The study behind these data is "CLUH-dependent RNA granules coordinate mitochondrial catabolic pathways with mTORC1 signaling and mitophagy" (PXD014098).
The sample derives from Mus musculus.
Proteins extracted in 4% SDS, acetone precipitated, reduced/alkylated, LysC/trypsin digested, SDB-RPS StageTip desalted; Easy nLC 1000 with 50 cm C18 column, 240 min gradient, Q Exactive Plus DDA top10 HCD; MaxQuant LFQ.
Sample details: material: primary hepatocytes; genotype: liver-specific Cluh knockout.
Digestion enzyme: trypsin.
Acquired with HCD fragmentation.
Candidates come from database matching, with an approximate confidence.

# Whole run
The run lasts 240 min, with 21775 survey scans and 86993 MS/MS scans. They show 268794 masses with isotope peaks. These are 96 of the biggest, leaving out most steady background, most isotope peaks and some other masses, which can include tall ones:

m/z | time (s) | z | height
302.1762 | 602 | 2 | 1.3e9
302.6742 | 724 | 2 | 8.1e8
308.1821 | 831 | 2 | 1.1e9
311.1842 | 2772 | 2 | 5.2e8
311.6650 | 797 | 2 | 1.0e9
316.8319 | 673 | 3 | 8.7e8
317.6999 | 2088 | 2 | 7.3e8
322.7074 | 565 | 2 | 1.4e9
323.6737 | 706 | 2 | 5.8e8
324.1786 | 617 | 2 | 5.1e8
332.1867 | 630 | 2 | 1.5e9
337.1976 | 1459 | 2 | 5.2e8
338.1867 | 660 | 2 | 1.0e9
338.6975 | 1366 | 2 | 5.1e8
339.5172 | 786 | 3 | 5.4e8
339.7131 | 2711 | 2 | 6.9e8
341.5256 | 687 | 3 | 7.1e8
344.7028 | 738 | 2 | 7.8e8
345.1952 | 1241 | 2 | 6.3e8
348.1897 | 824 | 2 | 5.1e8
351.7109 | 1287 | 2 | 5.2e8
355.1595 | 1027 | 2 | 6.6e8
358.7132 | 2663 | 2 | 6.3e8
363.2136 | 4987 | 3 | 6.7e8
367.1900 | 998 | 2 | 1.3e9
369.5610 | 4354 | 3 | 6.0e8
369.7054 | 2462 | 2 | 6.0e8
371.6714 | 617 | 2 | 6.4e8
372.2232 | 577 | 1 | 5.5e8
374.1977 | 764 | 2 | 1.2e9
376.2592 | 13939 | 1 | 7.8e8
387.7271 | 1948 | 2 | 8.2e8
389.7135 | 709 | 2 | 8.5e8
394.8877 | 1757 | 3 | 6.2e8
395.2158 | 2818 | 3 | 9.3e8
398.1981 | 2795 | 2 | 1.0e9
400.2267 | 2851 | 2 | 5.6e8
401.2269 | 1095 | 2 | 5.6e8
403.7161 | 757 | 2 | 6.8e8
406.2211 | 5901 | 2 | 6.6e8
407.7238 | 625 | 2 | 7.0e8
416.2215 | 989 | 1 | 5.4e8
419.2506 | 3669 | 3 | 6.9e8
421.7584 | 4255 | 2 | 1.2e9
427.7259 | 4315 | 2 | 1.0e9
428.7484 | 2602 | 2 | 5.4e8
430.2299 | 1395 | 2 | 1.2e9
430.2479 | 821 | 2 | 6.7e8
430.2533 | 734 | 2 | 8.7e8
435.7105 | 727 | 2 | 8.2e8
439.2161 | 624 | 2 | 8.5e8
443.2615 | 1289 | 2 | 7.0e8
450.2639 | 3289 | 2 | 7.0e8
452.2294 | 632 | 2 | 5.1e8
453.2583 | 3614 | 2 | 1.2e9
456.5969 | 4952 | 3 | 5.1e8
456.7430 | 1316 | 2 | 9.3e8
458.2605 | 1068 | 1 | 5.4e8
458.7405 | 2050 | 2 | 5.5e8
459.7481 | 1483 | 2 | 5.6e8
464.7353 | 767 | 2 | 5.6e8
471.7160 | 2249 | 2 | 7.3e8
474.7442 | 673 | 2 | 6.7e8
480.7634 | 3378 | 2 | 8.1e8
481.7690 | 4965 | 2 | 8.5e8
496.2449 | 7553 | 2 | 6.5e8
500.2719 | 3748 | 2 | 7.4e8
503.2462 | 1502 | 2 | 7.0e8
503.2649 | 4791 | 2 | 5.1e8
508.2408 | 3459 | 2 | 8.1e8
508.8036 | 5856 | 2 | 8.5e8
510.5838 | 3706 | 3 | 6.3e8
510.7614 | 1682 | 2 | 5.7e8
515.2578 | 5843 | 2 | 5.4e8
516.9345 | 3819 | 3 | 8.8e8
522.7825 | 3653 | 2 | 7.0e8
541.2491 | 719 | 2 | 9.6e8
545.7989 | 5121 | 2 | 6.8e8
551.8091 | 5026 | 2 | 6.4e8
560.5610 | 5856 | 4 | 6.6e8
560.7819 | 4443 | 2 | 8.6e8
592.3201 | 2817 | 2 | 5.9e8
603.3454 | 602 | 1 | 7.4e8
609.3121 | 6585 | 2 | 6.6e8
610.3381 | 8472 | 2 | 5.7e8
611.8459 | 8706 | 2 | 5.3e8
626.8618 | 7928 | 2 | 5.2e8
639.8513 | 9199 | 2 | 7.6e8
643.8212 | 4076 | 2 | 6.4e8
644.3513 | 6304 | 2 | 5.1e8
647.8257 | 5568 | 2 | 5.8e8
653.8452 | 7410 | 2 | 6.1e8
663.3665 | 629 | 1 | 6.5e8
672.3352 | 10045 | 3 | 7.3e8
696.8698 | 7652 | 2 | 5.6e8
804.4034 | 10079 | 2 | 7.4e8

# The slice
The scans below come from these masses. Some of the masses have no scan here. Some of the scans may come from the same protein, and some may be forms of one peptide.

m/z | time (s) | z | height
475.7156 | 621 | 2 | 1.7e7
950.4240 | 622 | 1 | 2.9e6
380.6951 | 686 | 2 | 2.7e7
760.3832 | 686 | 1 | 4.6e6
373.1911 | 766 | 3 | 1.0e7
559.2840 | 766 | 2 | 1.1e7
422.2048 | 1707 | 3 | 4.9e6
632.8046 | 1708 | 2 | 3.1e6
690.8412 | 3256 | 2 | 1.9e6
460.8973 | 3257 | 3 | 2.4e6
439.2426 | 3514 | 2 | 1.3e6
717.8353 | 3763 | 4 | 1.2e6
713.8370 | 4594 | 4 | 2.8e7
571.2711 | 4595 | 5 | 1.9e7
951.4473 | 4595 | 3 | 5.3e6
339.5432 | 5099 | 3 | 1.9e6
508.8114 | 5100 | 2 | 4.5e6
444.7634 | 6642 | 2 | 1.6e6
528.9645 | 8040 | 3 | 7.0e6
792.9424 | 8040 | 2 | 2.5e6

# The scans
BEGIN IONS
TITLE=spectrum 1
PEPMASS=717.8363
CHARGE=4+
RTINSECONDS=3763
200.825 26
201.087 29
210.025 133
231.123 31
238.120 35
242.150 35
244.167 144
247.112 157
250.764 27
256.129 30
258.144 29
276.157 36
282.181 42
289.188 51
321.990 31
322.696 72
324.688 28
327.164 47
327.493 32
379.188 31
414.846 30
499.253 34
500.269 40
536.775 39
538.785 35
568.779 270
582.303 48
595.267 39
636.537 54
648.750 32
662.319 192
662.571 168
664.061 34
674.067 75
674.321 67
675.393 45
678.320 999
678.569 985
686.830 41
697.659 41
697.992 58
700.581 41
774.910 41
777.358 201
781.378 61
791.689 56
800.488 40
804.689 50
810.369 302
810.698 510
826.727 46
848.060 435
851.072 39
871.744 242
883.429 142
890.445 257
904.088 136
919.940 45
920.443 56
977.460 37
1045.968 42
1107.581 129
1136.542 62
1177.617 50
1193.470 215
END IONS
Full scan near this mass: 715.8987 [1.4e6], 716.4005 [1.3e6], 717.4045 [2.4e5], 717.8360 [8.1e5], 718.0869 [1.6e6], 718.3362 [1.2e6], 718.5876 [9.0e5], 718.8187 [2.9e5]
Matched peaks: 289.188 (y3), 322.696 (y6(2+)), 919.940 (y18(2+)), 977.460 (y19(2+)), 1045.968 (y20(2+)), 697.659 (y20(3+)), 810.369 (y24(3+)), 848.060 (y25(3+)), 871.744 (y26(3+)), 904.088 (y27(3+)), 678.320 (y27(4+)), 256.129 (b3), 327.164 (b4), 238.120 (b3-H2O), 678.569 (y27(4+) M+1), 697.992 (y20(3+) M+1), 810.698 (y24(3+) M+1), 920.443 (y18(2+) M+1)
Sequences that fit:
- ASPALGSGHHDGSGDSLEM(+15.99)SSLDRAQAAK	very likely, 90%

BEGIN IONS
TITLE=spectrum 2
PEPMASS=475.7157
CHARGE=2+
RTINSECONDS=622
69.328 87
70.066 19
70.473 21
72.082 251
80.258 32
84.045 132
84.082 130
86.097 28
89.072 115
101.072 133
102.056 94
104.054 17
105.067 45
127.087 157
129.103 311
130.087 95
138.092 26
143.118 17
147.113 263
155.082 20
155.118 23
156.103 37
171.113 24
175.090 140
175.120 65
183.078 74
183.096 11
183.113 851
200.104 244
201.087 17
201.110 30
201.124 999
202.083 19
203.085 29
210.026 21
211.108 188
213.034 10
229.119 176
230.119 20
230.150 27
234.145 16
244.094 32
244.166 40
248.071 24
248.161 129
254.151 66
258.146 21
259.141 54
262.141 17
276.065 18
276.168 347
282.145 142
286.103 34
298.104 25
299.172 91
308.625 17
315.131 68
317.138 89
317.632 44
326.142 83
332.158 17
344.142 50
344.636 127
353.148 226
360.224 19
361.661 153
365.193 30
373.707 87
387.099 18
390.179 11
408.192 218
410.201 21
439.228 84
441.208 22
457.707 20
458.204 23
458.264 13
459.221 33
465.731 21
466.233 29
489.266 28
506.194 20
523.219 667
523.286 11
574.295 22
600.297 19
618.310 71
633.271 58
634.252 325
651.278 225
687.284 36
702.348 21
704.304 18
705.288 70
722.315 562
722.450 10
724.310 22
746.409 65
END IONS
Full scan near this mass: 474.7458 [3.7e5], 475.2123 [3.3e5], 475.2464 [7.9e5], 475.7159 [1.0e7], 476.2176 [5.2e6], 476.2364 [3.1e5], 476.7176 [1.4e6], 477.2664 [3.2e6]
Matched peaks: 147.113 (y1), 248.161 (y2), 408.192 (y3), 523.219 (y4), 651.278 (y5), 326.142 (y5(2+)), 722.315 (y6), 361.661 (y6(2+)), 229.119 (b2), 129.103 (y1-H2O), 130.087 (y1-NH3), 230.150 (y2-H2O), 390.179 (y3-H2O), 506.194 (y4-NH3), 633.271 (y5-H2O), 634.252 (y5-NH3), 317.138 (y5-H2O(2+)), 317.632 (y5-NH3(2+)), 704.304 (y6-H2O), 705.288 (y6-NH3), 353.148 (y6-NH3(2+)), 211.108 (b2-H2O), 282.145 (b3-H2O), 410.201 (b4-H2O), 102.056 (a1), 201.124 (a2), 143.118 (int. VA-CO), 171.113 (int. VA), 200.104 (int. AQ), 244.094 (int. QD), 248.071 (int. DC(+57.02)-CO), 276.065 (int. DC(+57.02)), 299.172 (int. VAQ), 315.131 (int. AQD), 72.082 (imm. V), 84.045 (imm. E-H2O), 84.082 (imm. K-NH3), 101.072 (imm. Q), 201.110 (int. AQ M+1), 230.119 (b2 M+1)
Sequences that fit:
- EVAQDC(+57.02)TK	near certain, 99%
Probable second peptide in the scan: AMKEENVK (2+, m/z 474.74): 203.085 (b2), 360.224 (y3), 489.266 (y4), 618.310 (y5), 746.409 (y6)

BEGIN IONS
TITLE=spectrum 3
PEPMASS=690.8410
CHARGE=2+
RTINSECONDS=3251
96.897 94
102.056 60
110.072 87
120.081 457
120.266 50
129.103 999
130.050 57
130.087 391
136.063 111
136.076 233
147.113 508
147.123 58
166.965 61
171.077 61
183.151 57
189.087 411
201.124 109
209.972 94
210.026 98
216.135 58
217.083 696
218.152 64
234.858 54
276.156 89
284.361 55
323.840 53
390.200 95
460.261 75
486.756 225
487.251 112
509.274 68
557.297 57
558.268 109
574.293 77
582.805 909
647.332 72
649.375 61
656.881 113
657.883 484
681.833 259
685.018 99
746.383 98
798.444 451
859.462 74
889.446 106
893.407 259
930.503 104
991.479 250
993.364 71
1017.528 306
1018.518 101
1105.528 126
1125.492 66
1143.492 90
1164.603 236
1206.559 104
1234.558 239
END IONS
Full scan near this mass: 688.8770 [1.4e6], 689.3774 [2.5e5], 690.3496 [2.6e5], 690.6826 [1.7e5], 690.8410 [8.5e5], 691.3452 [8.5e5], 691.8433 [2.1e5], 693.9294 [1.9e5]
Matched peaks: 147.113 (y1), 276.156 (y2), 390.200 (y3), 746.383 (y6), 859.462 (y7), 930.503 (y8), 1017.528 (y9), 509.274 (y9(2+)), 1164.603 (y10), 582.805 (y10(2+)), 647.332 (y11(2+)), 217.083 (b2), 991.479 (b9), 1105.528 (b10), 1234.558 (b11), 129.103 (y1-H2O), 130.087 (y1-NH3), 574.293 (y10-NH3(2+)), 189.087 (a2), 681.833 (p-H2O(2+)), 102.056 (imm. E), 120.081 (imm. F)
Sequences that fit:
- SEFSALRAENEK	near certain, 99%

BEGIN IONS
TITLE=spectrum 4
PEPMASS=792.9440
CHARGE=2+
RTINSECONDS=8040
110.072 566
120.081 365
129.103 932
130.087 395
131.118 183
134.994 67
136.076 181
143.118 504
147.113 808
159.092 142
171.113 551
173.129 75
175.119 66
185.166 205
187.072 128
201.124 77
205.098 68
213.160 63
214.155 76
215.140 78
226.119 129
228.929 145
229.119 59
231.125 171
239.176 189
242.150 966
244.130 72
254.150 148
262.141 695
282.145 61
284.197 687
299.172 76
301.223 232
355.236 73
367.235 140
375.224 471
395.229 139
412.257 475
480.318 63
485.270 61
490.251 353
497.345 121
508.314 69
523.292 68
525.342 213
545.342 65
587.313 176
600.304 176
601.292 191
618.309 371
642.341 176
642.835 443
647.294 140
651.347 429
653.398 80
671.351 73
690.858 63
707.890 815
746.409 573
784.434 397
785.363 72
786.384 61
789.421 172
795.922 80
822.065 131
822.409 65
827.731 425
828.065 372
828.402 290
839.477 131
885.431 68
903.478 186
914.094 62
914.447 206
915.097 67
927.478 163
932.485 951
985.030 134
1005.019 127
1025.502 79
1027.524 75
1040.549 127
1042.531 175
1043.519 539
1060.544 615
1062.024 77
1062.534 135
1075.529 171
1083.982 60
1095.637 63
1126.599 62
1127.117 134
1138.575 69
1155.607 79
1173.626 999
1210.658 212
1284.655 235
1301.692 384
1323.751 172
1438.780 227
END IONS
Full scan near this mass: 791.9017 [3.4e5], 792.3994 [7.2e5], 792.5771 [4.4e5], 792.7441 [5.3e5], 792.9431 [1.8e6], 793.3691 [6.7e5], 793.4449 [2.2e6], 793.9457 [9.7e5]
Matched peaks: 147.113 (y1), 262.141 (y2), 375.224 (y3), 490.251 (y4), 618.309 (y5), 746.409 (y6), 932.485 (y7), 1060.544 (y8), 1173.626 (y9), 587.313 (y9(2+)), 1301.692 (y10), 651.347 (y10(2+)), 707.890 (y11(2+)), 171.113 (b2), 284.197 (b3), 412.257 (b4), 525.342 (b5), 653.398 (b6), 839.477 (b7), 1095.637 (b9), 1210.658 (b10), 1323.751 (b11), 1438.780 (b12), 129.103 (y1-H2O), 130.087 (y1-NH3), 244.130 (y2-H2O), 600.304 (y5-H2O), 601.292 (y5-NH3), 1042.531 (y8-H2O), 1043.519 (y8-NH3), 1155.607 (y9-H2O), 1284.655 (y10-NH3), 642.341 (y10-H2O(2+)), 642.835 (y10-NH3(2+)), 395.229 (b4-NH3), 508.314 (b5-NH3), 143.118 (a2), 497.345 (a5), 784.434 (p-NH3(2+)), 201.124 (int. DL-CO), 214.155 (int. LQ-CO), 229.119 (int. DL), 242.150 (int. LQ), 355.236 (int. LLQ), 485.270 (int. KQDL), 159.092 (imm. W)
Sequences that fit:
- GLLQLQWKQDLDK	near certain, 99%

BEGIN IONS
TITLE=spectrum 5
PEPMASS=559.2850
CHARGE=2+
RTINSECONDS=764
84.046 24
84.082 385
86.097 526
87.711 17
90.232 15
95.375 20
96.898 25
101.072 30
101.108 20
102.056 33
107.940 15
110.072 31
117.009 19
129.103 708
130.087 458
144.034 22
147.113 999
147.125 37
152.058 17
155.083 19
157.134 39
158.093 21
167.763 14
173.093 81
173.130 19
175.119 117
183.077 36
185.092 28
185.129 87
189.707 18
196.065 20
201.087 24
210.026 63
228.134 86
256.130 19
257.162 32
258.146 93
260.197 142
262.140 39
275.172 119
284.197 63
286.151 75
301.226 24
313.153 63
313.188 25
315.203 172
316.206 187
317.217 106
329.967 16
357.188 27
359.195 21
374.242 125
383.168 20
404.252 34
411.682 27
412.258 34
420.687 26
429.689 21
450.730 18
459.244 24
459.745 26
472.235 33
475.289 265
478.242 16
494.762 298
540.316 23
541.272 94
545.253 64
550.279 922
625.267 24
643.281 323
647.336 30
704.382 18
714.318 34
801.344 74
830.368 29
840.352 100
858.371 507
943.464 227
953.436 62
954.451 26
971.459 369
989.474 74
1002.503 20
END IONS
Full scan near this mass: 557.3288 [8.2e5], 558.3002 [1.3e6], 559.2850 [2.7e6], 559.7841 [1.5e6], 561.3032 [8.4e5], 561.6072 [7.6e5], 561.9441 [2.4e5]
Matched peaks: 147.113 (y1), 260.197 (y2), 317.217 (y3), 404.252 (y4), 475.289 (y5), 647.336 (y7), 459.244 (y10(2+)), 494.762 (y11(2+)), 201.087 (b2), 643.281 (b7), 714.318 (b8), 801.344 (b9), 858.371 (b10), 429.689 (b10(2+)), 971.459 (b11), 129.103 (y1-H2O), 130.087 (y1-NH3), 450.730 (y10-NH3(2+)), 183.077 (b2-H2O), 625.267 (b7-H2O), 840.352 (b10-H2O), 420.687 (b10-H2O(2+)), 953.436 (b11-H2O), 102.056 (a1), 173.093 (a2), 943.464 (a11), 550.279 (p-H2O(2+)), 258.146 (int. SGL), 84.046 (imm. E-H2O), 84.082 (imm. K-NH3), 86.097 (imm. L/I), 101.108 (imm. K), 459.745 (y10(2+) M+1)
Sequences that fit:
- EAGGRGDASGLK	near certain, 99%

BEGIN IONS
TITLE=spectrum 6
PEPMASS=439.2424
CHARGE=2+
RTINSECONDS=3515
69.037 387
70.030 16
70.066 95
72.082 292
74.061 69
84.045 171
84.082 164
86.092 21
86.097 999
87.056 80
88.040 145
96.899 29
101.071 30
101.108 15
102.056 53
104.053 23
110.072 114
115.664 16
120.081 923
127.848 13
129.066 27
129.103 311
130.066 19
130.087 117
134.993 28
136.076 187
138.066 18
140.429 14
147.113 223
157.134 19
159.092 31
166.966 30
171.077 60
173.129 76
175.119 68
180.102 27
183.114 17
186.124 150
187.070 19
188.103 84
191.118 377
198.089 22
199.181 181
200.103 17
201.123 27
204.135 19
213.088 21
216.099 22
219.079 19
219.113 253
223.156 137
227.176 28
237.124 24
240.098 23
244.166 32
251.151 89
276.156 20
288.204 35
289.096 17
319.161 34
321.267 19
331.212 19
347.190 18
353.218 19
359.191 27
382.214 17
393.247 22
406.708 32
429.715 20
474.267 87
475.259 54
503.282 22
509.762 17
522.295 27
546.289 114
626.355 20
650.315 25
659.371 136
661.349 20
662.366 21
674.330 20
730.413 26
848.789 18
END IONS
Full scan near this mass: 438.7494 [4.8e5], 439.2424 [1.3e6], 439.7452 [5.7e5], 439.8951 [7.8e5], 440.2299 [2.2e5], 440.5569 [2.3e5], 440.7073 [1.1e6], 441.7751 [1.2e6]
Matched peaks: 147.113 (y1), 276.156 (y2), 347.190 (y3), 546.289 (y5), 659.371 (y6), 730.413 (y7), 219.113 (b2), 129.103 (y1-H2O), 130.087 (y1-NH3), 191.118 (a2), 200.103 (int. AQ), 84.045 (imm. Q-NH3), 84.082 (imm. K-NH3), 86.097 (imm. L/I), 101.071 (imm. Q), 101.108 (imm. K), 120.081 (imm. F)
Sequences that fit:
- FALAQAQ(+0.98)K	near certain, 98%

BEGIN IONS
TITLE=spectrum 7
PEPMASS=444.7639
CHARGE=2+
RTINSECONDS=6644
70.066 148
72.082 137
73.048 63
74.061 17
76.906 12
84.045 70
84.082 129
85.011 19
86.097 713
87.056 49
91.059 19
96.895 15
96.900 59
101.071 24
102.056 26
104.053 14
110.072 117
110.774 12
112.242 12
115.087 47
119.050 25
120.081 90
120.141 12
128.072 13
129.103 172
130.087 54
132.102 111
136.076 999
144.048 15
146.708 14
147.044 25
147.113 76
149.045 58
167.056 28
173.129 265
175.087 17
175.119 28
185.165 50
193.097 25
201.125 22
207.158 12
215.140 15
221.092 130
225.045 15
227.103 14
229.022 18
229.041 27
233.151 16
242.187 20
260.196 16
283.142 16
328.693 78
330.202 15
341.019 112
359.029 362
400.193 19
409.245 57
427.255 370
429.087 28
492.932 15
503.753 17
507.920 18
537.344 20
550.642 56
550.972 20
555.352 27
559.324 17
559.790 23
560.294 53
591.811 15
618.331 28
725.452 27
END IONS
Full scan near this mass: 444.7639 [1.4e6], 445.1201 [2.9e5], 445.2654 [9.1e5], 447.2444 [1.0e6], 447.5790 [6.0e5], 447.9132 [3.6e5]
Matched peaks: 132.102 (y1), 233.151 (y2), 330.202 (y3), 427.255 (y4), 555.352 (y5), 725.452 (y7), 221.092 (b2), 559.324 (b5), 328.693 (b6(2+)), 215.140 (y2-H2O), 409.245 (y4-H2O), 537.344 (y5-H2O), 193.097 (a2), 242.187 (int. LK), 70.066 (imm. P), 74.061 (imm. T), 84.082 (imm. K-NH3), 86.097 (imm. L/I), 136.076 (imm. Y)
Sequences that fit:
- YGLKPPTL	near certain, 99%

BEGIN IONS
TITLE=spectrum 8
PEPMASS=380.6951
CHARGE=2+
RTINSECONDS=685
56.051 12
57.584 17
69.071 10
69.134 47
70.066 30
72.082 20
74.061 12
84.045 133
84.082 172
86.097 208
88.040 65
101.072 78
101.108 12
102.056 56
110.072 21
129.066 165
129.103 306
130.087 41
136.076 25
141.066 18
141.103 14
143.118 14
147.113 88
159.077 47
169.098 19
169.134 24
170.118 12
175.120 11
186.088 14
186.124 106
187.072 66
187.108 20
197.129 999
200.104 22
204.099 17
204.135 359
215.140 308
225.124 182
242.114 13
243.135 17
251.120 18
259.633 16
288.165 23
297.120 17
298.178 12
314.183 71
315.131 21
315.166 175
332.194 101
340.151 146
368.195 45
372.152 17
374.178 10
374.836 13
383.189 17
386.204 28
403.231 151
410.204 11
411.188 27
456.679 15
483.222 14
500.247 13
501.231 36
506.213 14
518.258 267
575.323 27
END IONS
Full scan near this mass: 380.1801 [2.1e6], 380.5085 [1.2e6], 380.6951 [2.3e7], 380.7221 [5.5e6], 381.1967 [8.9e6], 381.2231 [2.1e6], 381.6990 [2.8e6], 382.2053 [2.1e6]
Matched peaks: 147.113 (y1), 204.135 (y2), 332.194 (y3), 403.231 (y4), 518.258 (y5), 259.633 (y5(2+)), 243.135 (b2), 129.103 (y1-H2O), 130.087 (y1-NH3), 186.124 (y2-H2O), 187.108 (y2-NH3), 314.183 (y3-H2O), 315.166 (y3-NH3), 386.204 (y4-NH3), 500.247 (y5-H2O), 501.231 (y5-NH3), 251.120 (y5-NH3(2+)), 225.124 (b2-H2O), 340.151 (b3-H2O), 411.188 (b4-H2O), 102.056 (a1), 215.140 (a2), 159.077 (int. DA-CO), 186.088 (int. QG), 187.072 (int. DA), 200.104 (int. AQ), 315.131 (int. DAQ), 372.152 (int. DAQG), 84.045 (imm. E-H2O), 84.082 (imm. K-NH3), 86.097 (imm. L/I), 88.040 (imm. D), 101.072 (imm. Q), 101.108 (imm. K)
Sequences that fit:
- EIDAQGK	near certain, 99%

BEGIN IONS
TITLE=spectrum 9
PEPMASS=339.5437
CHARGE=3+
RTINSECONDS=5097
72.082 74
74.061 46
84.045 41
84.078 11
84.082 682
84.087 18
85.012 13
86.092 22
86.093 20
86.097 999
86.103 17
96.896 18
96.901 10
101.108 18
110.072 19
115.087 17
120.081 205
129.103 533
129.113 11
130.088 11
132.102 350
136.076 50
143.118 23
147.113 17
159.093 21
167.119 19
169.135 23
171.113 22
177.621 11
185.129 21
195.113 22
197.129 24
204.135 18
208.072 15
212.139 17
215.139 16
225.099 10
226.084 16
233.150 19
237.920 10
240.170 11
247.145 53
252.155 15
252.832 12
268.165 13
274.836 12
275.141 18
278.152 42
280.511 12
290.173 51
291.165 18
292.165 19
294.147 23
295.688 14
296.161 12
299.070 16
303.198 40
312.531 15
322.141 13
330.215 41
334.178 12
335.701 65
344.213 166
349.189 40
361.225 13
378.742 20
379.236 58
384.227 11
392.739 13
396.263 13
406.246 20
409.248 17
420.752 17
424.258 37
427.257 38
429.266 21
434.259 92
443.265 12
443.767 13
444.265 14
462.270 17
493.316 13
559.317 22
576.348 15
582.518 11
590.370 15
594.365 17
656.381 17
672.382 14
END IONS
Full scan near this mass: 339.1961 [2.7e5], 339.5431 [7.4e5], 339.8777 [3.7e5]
Against scan 7, this peptide measures about 128.10 Da heavier. Recurring here: scan 7's y1, y2 and y4. Shifted by that mass, divided by the ion's charge: scan 7's b2 to 349.189 (b3 here), b6(2+) to 392.739 (b7(2+) here).
Matched peaks: 132.102 (y1), 233.150 (y2), 427.257 (y4), 292.165 (b2), 349.189 (b3), 462.270 (b4), 590.370 (b5), 295.688 (b5(2+)), 344.213 (b6(2+)), 392.739 (b7(2+)), 443.265 (b8(2+)), 215.139 (y2-H2O), 409.248 (y4-H2O), 275.141 (b2-NH3), 444.265 (b4-H2O), 335.701 (b6-NH3(2+)), 384.227 (b7-NH3(2+)), 434.259 (b8-H2O(2+)), 101.108 (a1), 143.118 (int. GL-CO), 167.119 (int. PP-CO), 171.113 (int. GL), 195.113 (int. PP), 278.152 (int. PPT-H2O), 296.161 (int. PPT), 334.178 (int. YGL), 396.263 (int. GLKP), 424.258 (int. KPPT), 74.061 (imm. T), 84.082 (imm. K-NH3), 86.097 (imm. L/I), 136.076 (imm. Y), 443.767 (b8(2+) M+1)
Sequences that fit:
- KYGLKPPTL	near certain, 99%

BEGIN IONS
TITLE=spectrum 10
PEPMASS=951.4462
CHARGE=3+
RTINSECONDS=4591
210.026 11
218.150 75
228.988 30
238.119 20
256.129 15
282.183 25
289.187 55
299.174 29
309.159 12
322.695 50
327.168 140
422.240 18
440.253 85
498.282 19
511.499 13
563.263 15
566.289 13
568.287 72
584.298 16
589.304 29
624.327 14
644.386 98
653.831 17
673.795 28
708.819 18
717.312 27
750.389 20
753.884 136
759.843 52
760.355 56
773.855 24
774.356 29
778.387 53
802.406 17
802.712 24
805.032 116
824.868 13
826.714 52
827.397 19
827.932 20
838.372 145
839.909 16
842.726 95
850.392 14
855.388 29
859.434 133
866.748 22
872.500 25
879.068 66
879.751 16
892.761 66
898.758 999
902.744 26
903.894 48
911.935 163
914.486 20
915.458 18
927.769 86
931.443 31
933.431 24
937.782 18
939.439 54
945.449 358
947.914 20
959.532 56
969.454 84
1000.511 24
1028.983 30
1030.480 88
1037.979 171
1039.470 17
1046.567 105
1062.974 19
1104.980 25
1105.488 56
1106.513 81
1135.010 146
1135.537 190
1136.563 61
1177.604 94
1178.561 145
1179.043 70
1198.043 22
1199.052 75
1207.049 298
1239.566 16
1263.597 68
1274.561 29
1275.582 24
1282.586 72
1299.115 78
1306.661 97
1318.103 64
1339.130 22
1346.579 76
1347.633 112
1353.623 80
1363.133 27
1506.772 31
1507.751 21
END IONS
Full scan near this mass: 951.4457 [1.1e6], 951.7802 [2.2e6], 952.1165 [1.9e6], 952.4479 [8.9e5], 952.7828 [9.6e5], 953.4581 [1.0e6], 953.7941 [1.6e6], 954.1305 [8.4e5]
Relative to scan 1, the neutral mass is about 16.00 Da lighter. Recurring here: scan 1's b3, b4, y3 and y6(2+). Moved by the same mass, divided by the ion's charge: scan 1's y18(2+) to 911.935, y19(2+) to 969.454, y20(2+) to 1037.979, y27(3+) to 898.758.
Matched peaks: 218.150 (y2), 289.187 (y3), 644.386 (y6), 322.695 (y6(2+)), 872.500 (y8), 959.532 (y9), 1046.567 (y10), 1177.604 (y11), 589.304 (y11(2+)), 1306.661 (y12), 653.831 (y12(2+)), 1506.772 (y14), 753.884 (y14(2+)), 839.909 (y16(2+)), 911.935 (y18(2+)), 969.454 (y19(2+)), 1037.979 (y20(2+)), 1106.513 (y21(2+)), 1135.010 (y22(2+)), 1178.561 (y23(2+)), 1207.049 (y24(2+)), 1263.597 (y25(2+)), 1299.115 (y26(2+)), 1347.633 (y27(2+)), 898.758 (y27(3+)), 927.769 (y28(3+)), 256.129 (b3), 327.168 (b4), 440.253 (b5), 584.298 (b7), 778.387 (b9), 915.458 (b10), 1030.480 (b11), 1346.579 (b15), 673.795 (b15(2+)), 717.312 (b16(2+)), 773.855 (b17(2+)), 838.372 (b18(2+)), 903.894 (b19(2+)), 1104.980 (b23(2+)), 1282.586 (b26(2+)), 1318.103 (b27(2+)), 1353.623 (b28(2+)), 802.406 (y15-H2O(2+)), 1028.983 (y20-H2O(2+)), 1198.043 (y24-H2O(2+)), 1339.130 (y27-NH3(2+)), 238.119 (b3-H2O), 309.159 (b4-H2O), 422.240 (b5-H2O), 566.289 (b7-H2O), 299.174 (a4), 750.389 (a9), 945.449 (p-H2O(3+)), 282.183 (int. PAL), 774.356 (b17(2+) M+1), 1105.488 (b23(2+) M+1)
Sequences that fit:
- ASPALGSGHHDGSGDSLEMSSLDRAQAAK	near certain, 99%

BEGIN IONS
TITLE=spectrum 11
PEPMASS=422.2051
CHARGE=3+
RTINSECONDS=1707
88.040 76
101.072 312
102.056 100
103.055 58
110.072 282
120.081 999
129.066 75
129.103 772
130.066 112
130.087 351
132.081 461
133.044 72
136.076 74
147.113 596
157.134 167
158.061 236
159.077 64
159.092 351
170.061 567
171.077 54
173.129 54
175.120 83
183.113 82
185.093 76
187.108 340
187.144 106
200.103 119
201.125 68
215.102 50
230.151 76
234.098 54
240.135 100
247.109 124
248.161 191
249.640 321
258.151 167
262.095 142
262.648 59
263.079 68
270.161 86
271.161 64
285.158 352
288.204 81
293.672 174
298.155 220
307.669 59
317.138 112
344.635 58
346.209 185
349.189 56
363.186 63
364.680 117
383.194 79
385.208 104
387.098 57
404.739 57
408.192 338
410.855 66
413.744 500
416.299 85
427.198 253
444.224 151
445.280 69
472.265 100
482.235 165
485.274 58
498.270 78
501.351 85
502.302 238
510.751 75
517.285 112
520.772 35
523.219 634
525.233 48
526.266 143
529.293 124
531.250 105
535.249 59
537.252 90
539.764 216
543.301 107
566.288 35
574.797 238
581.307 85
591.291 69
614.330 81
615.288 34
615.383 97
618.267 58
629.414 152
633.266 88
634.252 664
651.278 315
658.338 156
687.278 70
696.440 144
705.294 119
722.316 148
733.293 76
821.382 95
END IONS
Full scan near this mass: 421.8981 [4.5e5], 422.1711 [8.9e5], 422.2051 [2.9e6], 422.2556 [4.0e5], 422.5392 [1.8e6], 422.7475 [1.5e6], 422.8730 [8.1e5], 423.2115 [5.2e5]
Compared with scan 2, the neutral mass is about 314.18 Da heavier. The peaks in common include that scan's y1, y2, y3, y4, y5 and y6.
Matched peaks: 147.113 (y1), 248.161 (y2), 408.192 (y3), 523.219 (y4), 651.278 (y5), 722.316 (y6), 821.382 (y7), 539.764 (y9(2+)), 444.224 (b3), 614.330 (b5), 307.669 (b5(2+)), 129.103 (y1-H2O), 130.087 (y1-NH3), 230.151 (y2-H2O), 633.266 (y5-H2O), 634.252 (y5-NH3), 317.138 (y5-H2O(2+)), 705.294 (y6-NH3), 531.250 (y9-NH3(2+)), 298.155 (b2-NH3), 427.198 (b3-NH3), 526.266 (b4-NH3), 363.186 (b6-NH3(2+)), 88.040 (imm. D), 101.072 (imm. Q), 102.056 (imm. E), 133.044 (imm. C(cam)), 159.092 (imm. W)
Sequences that fit:
- WKEVAQDC(+57.02)TK	near certain, 99%

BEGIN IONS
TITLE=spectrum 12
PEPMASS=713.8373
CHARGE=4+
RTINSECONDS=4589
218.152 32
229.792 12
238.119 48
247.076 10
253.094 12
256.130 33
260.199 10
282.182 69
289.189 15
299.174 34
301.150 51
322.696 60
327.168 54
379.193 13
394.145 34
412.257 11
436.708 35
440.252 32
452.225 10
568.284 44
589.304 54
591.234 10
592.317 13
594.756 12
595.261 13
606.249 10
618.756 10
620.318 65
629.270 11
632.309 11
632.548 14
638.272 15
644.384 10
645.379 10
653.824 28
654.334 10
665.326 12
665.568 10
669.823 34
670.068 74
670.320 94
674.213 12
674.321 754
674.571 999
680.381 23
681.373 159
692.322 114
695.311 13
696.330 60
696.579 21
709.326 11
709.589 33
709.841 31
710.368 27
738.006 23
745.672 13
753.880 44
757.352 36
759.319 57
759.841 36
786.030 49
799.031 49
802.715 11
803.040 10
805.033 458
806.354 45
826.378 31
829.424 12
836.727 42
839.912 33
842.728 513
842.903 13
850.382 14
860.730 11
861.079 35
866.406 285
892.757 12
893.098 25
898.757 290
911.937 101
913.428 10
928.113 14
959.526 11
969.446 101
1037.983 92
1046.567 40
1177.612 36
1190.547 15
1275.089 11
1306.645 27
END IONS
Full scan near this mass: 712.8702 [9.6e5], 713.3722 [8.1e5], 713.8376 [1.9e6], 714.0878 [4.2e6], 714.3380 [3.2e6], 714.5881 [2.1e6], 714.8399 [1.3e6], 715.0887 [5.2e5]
The same neutral mass as scan 10, at another charge and at about the same time. Recurring here: scan 10's y12, y12(2+), y14(2+), y16(2+), y18(2+), y19(2+), y20(2+) and y27(3+).
Matched peaks: 218.152 (y2), 289.189 (y3), 644.384 (y6), 322.696 (y6(2+)), 959.526 (y9), 1046.567 (y10), 1177.612 (y11), 589.304 (y11(2+)), 1306.645 (y12), 653.824 (y12(2+)), 710.368 (y13(2+)), 753.880 (y14(2+)), 839.912 (y16(2+)), 911.937 (y18(2+)), 969.446 (y19(2+)), 1037.983 (y20(2+)), 692.322 (y20(3+)), 738.006 (y21(3+)), 786.030 (y23(3+)), 805.033 (y24(3+)), 842.728 (y25(3+)), 866.406 (y26(3+)), 898.757 (y27(3+)), 674.321 (y27(4+)), 256.130 (b3), 327.168 (b4), 440.252 (b5), 238.119 (b3-H2O), 299.174 (a4), 412.257 (a5), 709.326 (p-H2O(4+)), 709.589 (p-NH3(4+)), 253.094 (int. HD), 282.182 (int. PAL), 674.571 (y27(4+) M+1), 709.841 (p-NH3(4+) M+1)
Sequences that fit:
- ASPALGSGHHDGSGDSLEMSSLDRAQAAK	near certain, 99%

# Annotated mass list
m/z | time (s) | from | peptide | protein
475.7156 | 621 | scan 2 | EVAQDC(+57.02)TK | Tomm70
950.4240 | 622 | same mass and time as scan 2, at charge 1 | EVAQDC(+57.02)TK | Tomm70
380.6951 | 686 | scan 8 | EIDAQGK | Tomm70
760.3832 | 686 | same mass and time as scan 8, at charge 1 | EIDAQGK | Tomm70
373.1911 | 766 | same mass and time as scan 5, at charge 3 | EAGGRGDASGLK | Tomm70
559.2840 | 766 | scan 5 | EAGGRGDASGLK | Tomm70
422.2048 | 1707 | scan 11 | WKEVAQDC(+57.02)TK | Tomm70
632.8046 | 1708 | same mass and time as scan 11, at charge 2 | WKEVAQDC(+57.02)TK | Tomm70
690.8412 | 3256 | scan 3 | SEFSALRAENEK | Mcur1
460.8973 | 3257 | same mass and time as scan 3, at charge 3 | SEFSALRAENEK | Mcur1
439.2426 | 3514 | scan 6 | FALAQAQ(+0.98)K | Tomm70
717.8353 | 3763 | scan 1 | ASPALGSGHHDGSGDSLEM(+15.99)SSLDRAQAAK | Tomm70
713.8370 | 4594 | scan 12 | ASPALGSGHHDGSGDSLEMSSLDRAQAAK | Tomm70
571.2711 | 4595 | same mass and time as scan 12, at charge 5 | ASPALGSGHHDGSGDSLEMSSLDRAQAAK | Tomm70
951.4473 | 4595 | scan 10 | ASPALGSGHHDGSGDSLEMSSLDRAQAAK | Tomm70
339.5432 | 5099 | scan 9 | KYGLKPPTL | Tomm70
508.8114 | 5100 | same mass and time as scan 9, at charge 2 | KYGLKPPTL | Tomm70
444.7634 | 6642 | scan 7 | YGLKPPTL | Tomm70
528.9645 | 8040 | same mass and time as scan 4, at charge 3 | GLLQLQWKQDLDK | Tomm70
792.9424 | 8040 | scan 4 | GLLQLQWKQDLDK | Tomm70

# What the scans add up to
- Scans 1, 2, 4, 5, 6, 7, 8, 9, 10, 11 and 12: 9 peptides of Mitochondrial import receptor subunit TOM70 (Tomm70, Q9CZW5). These scans cover residues 70-81, 93-121, 172-181, 323-329, 437-444, 520-532 and 603-611 of its 611 residues.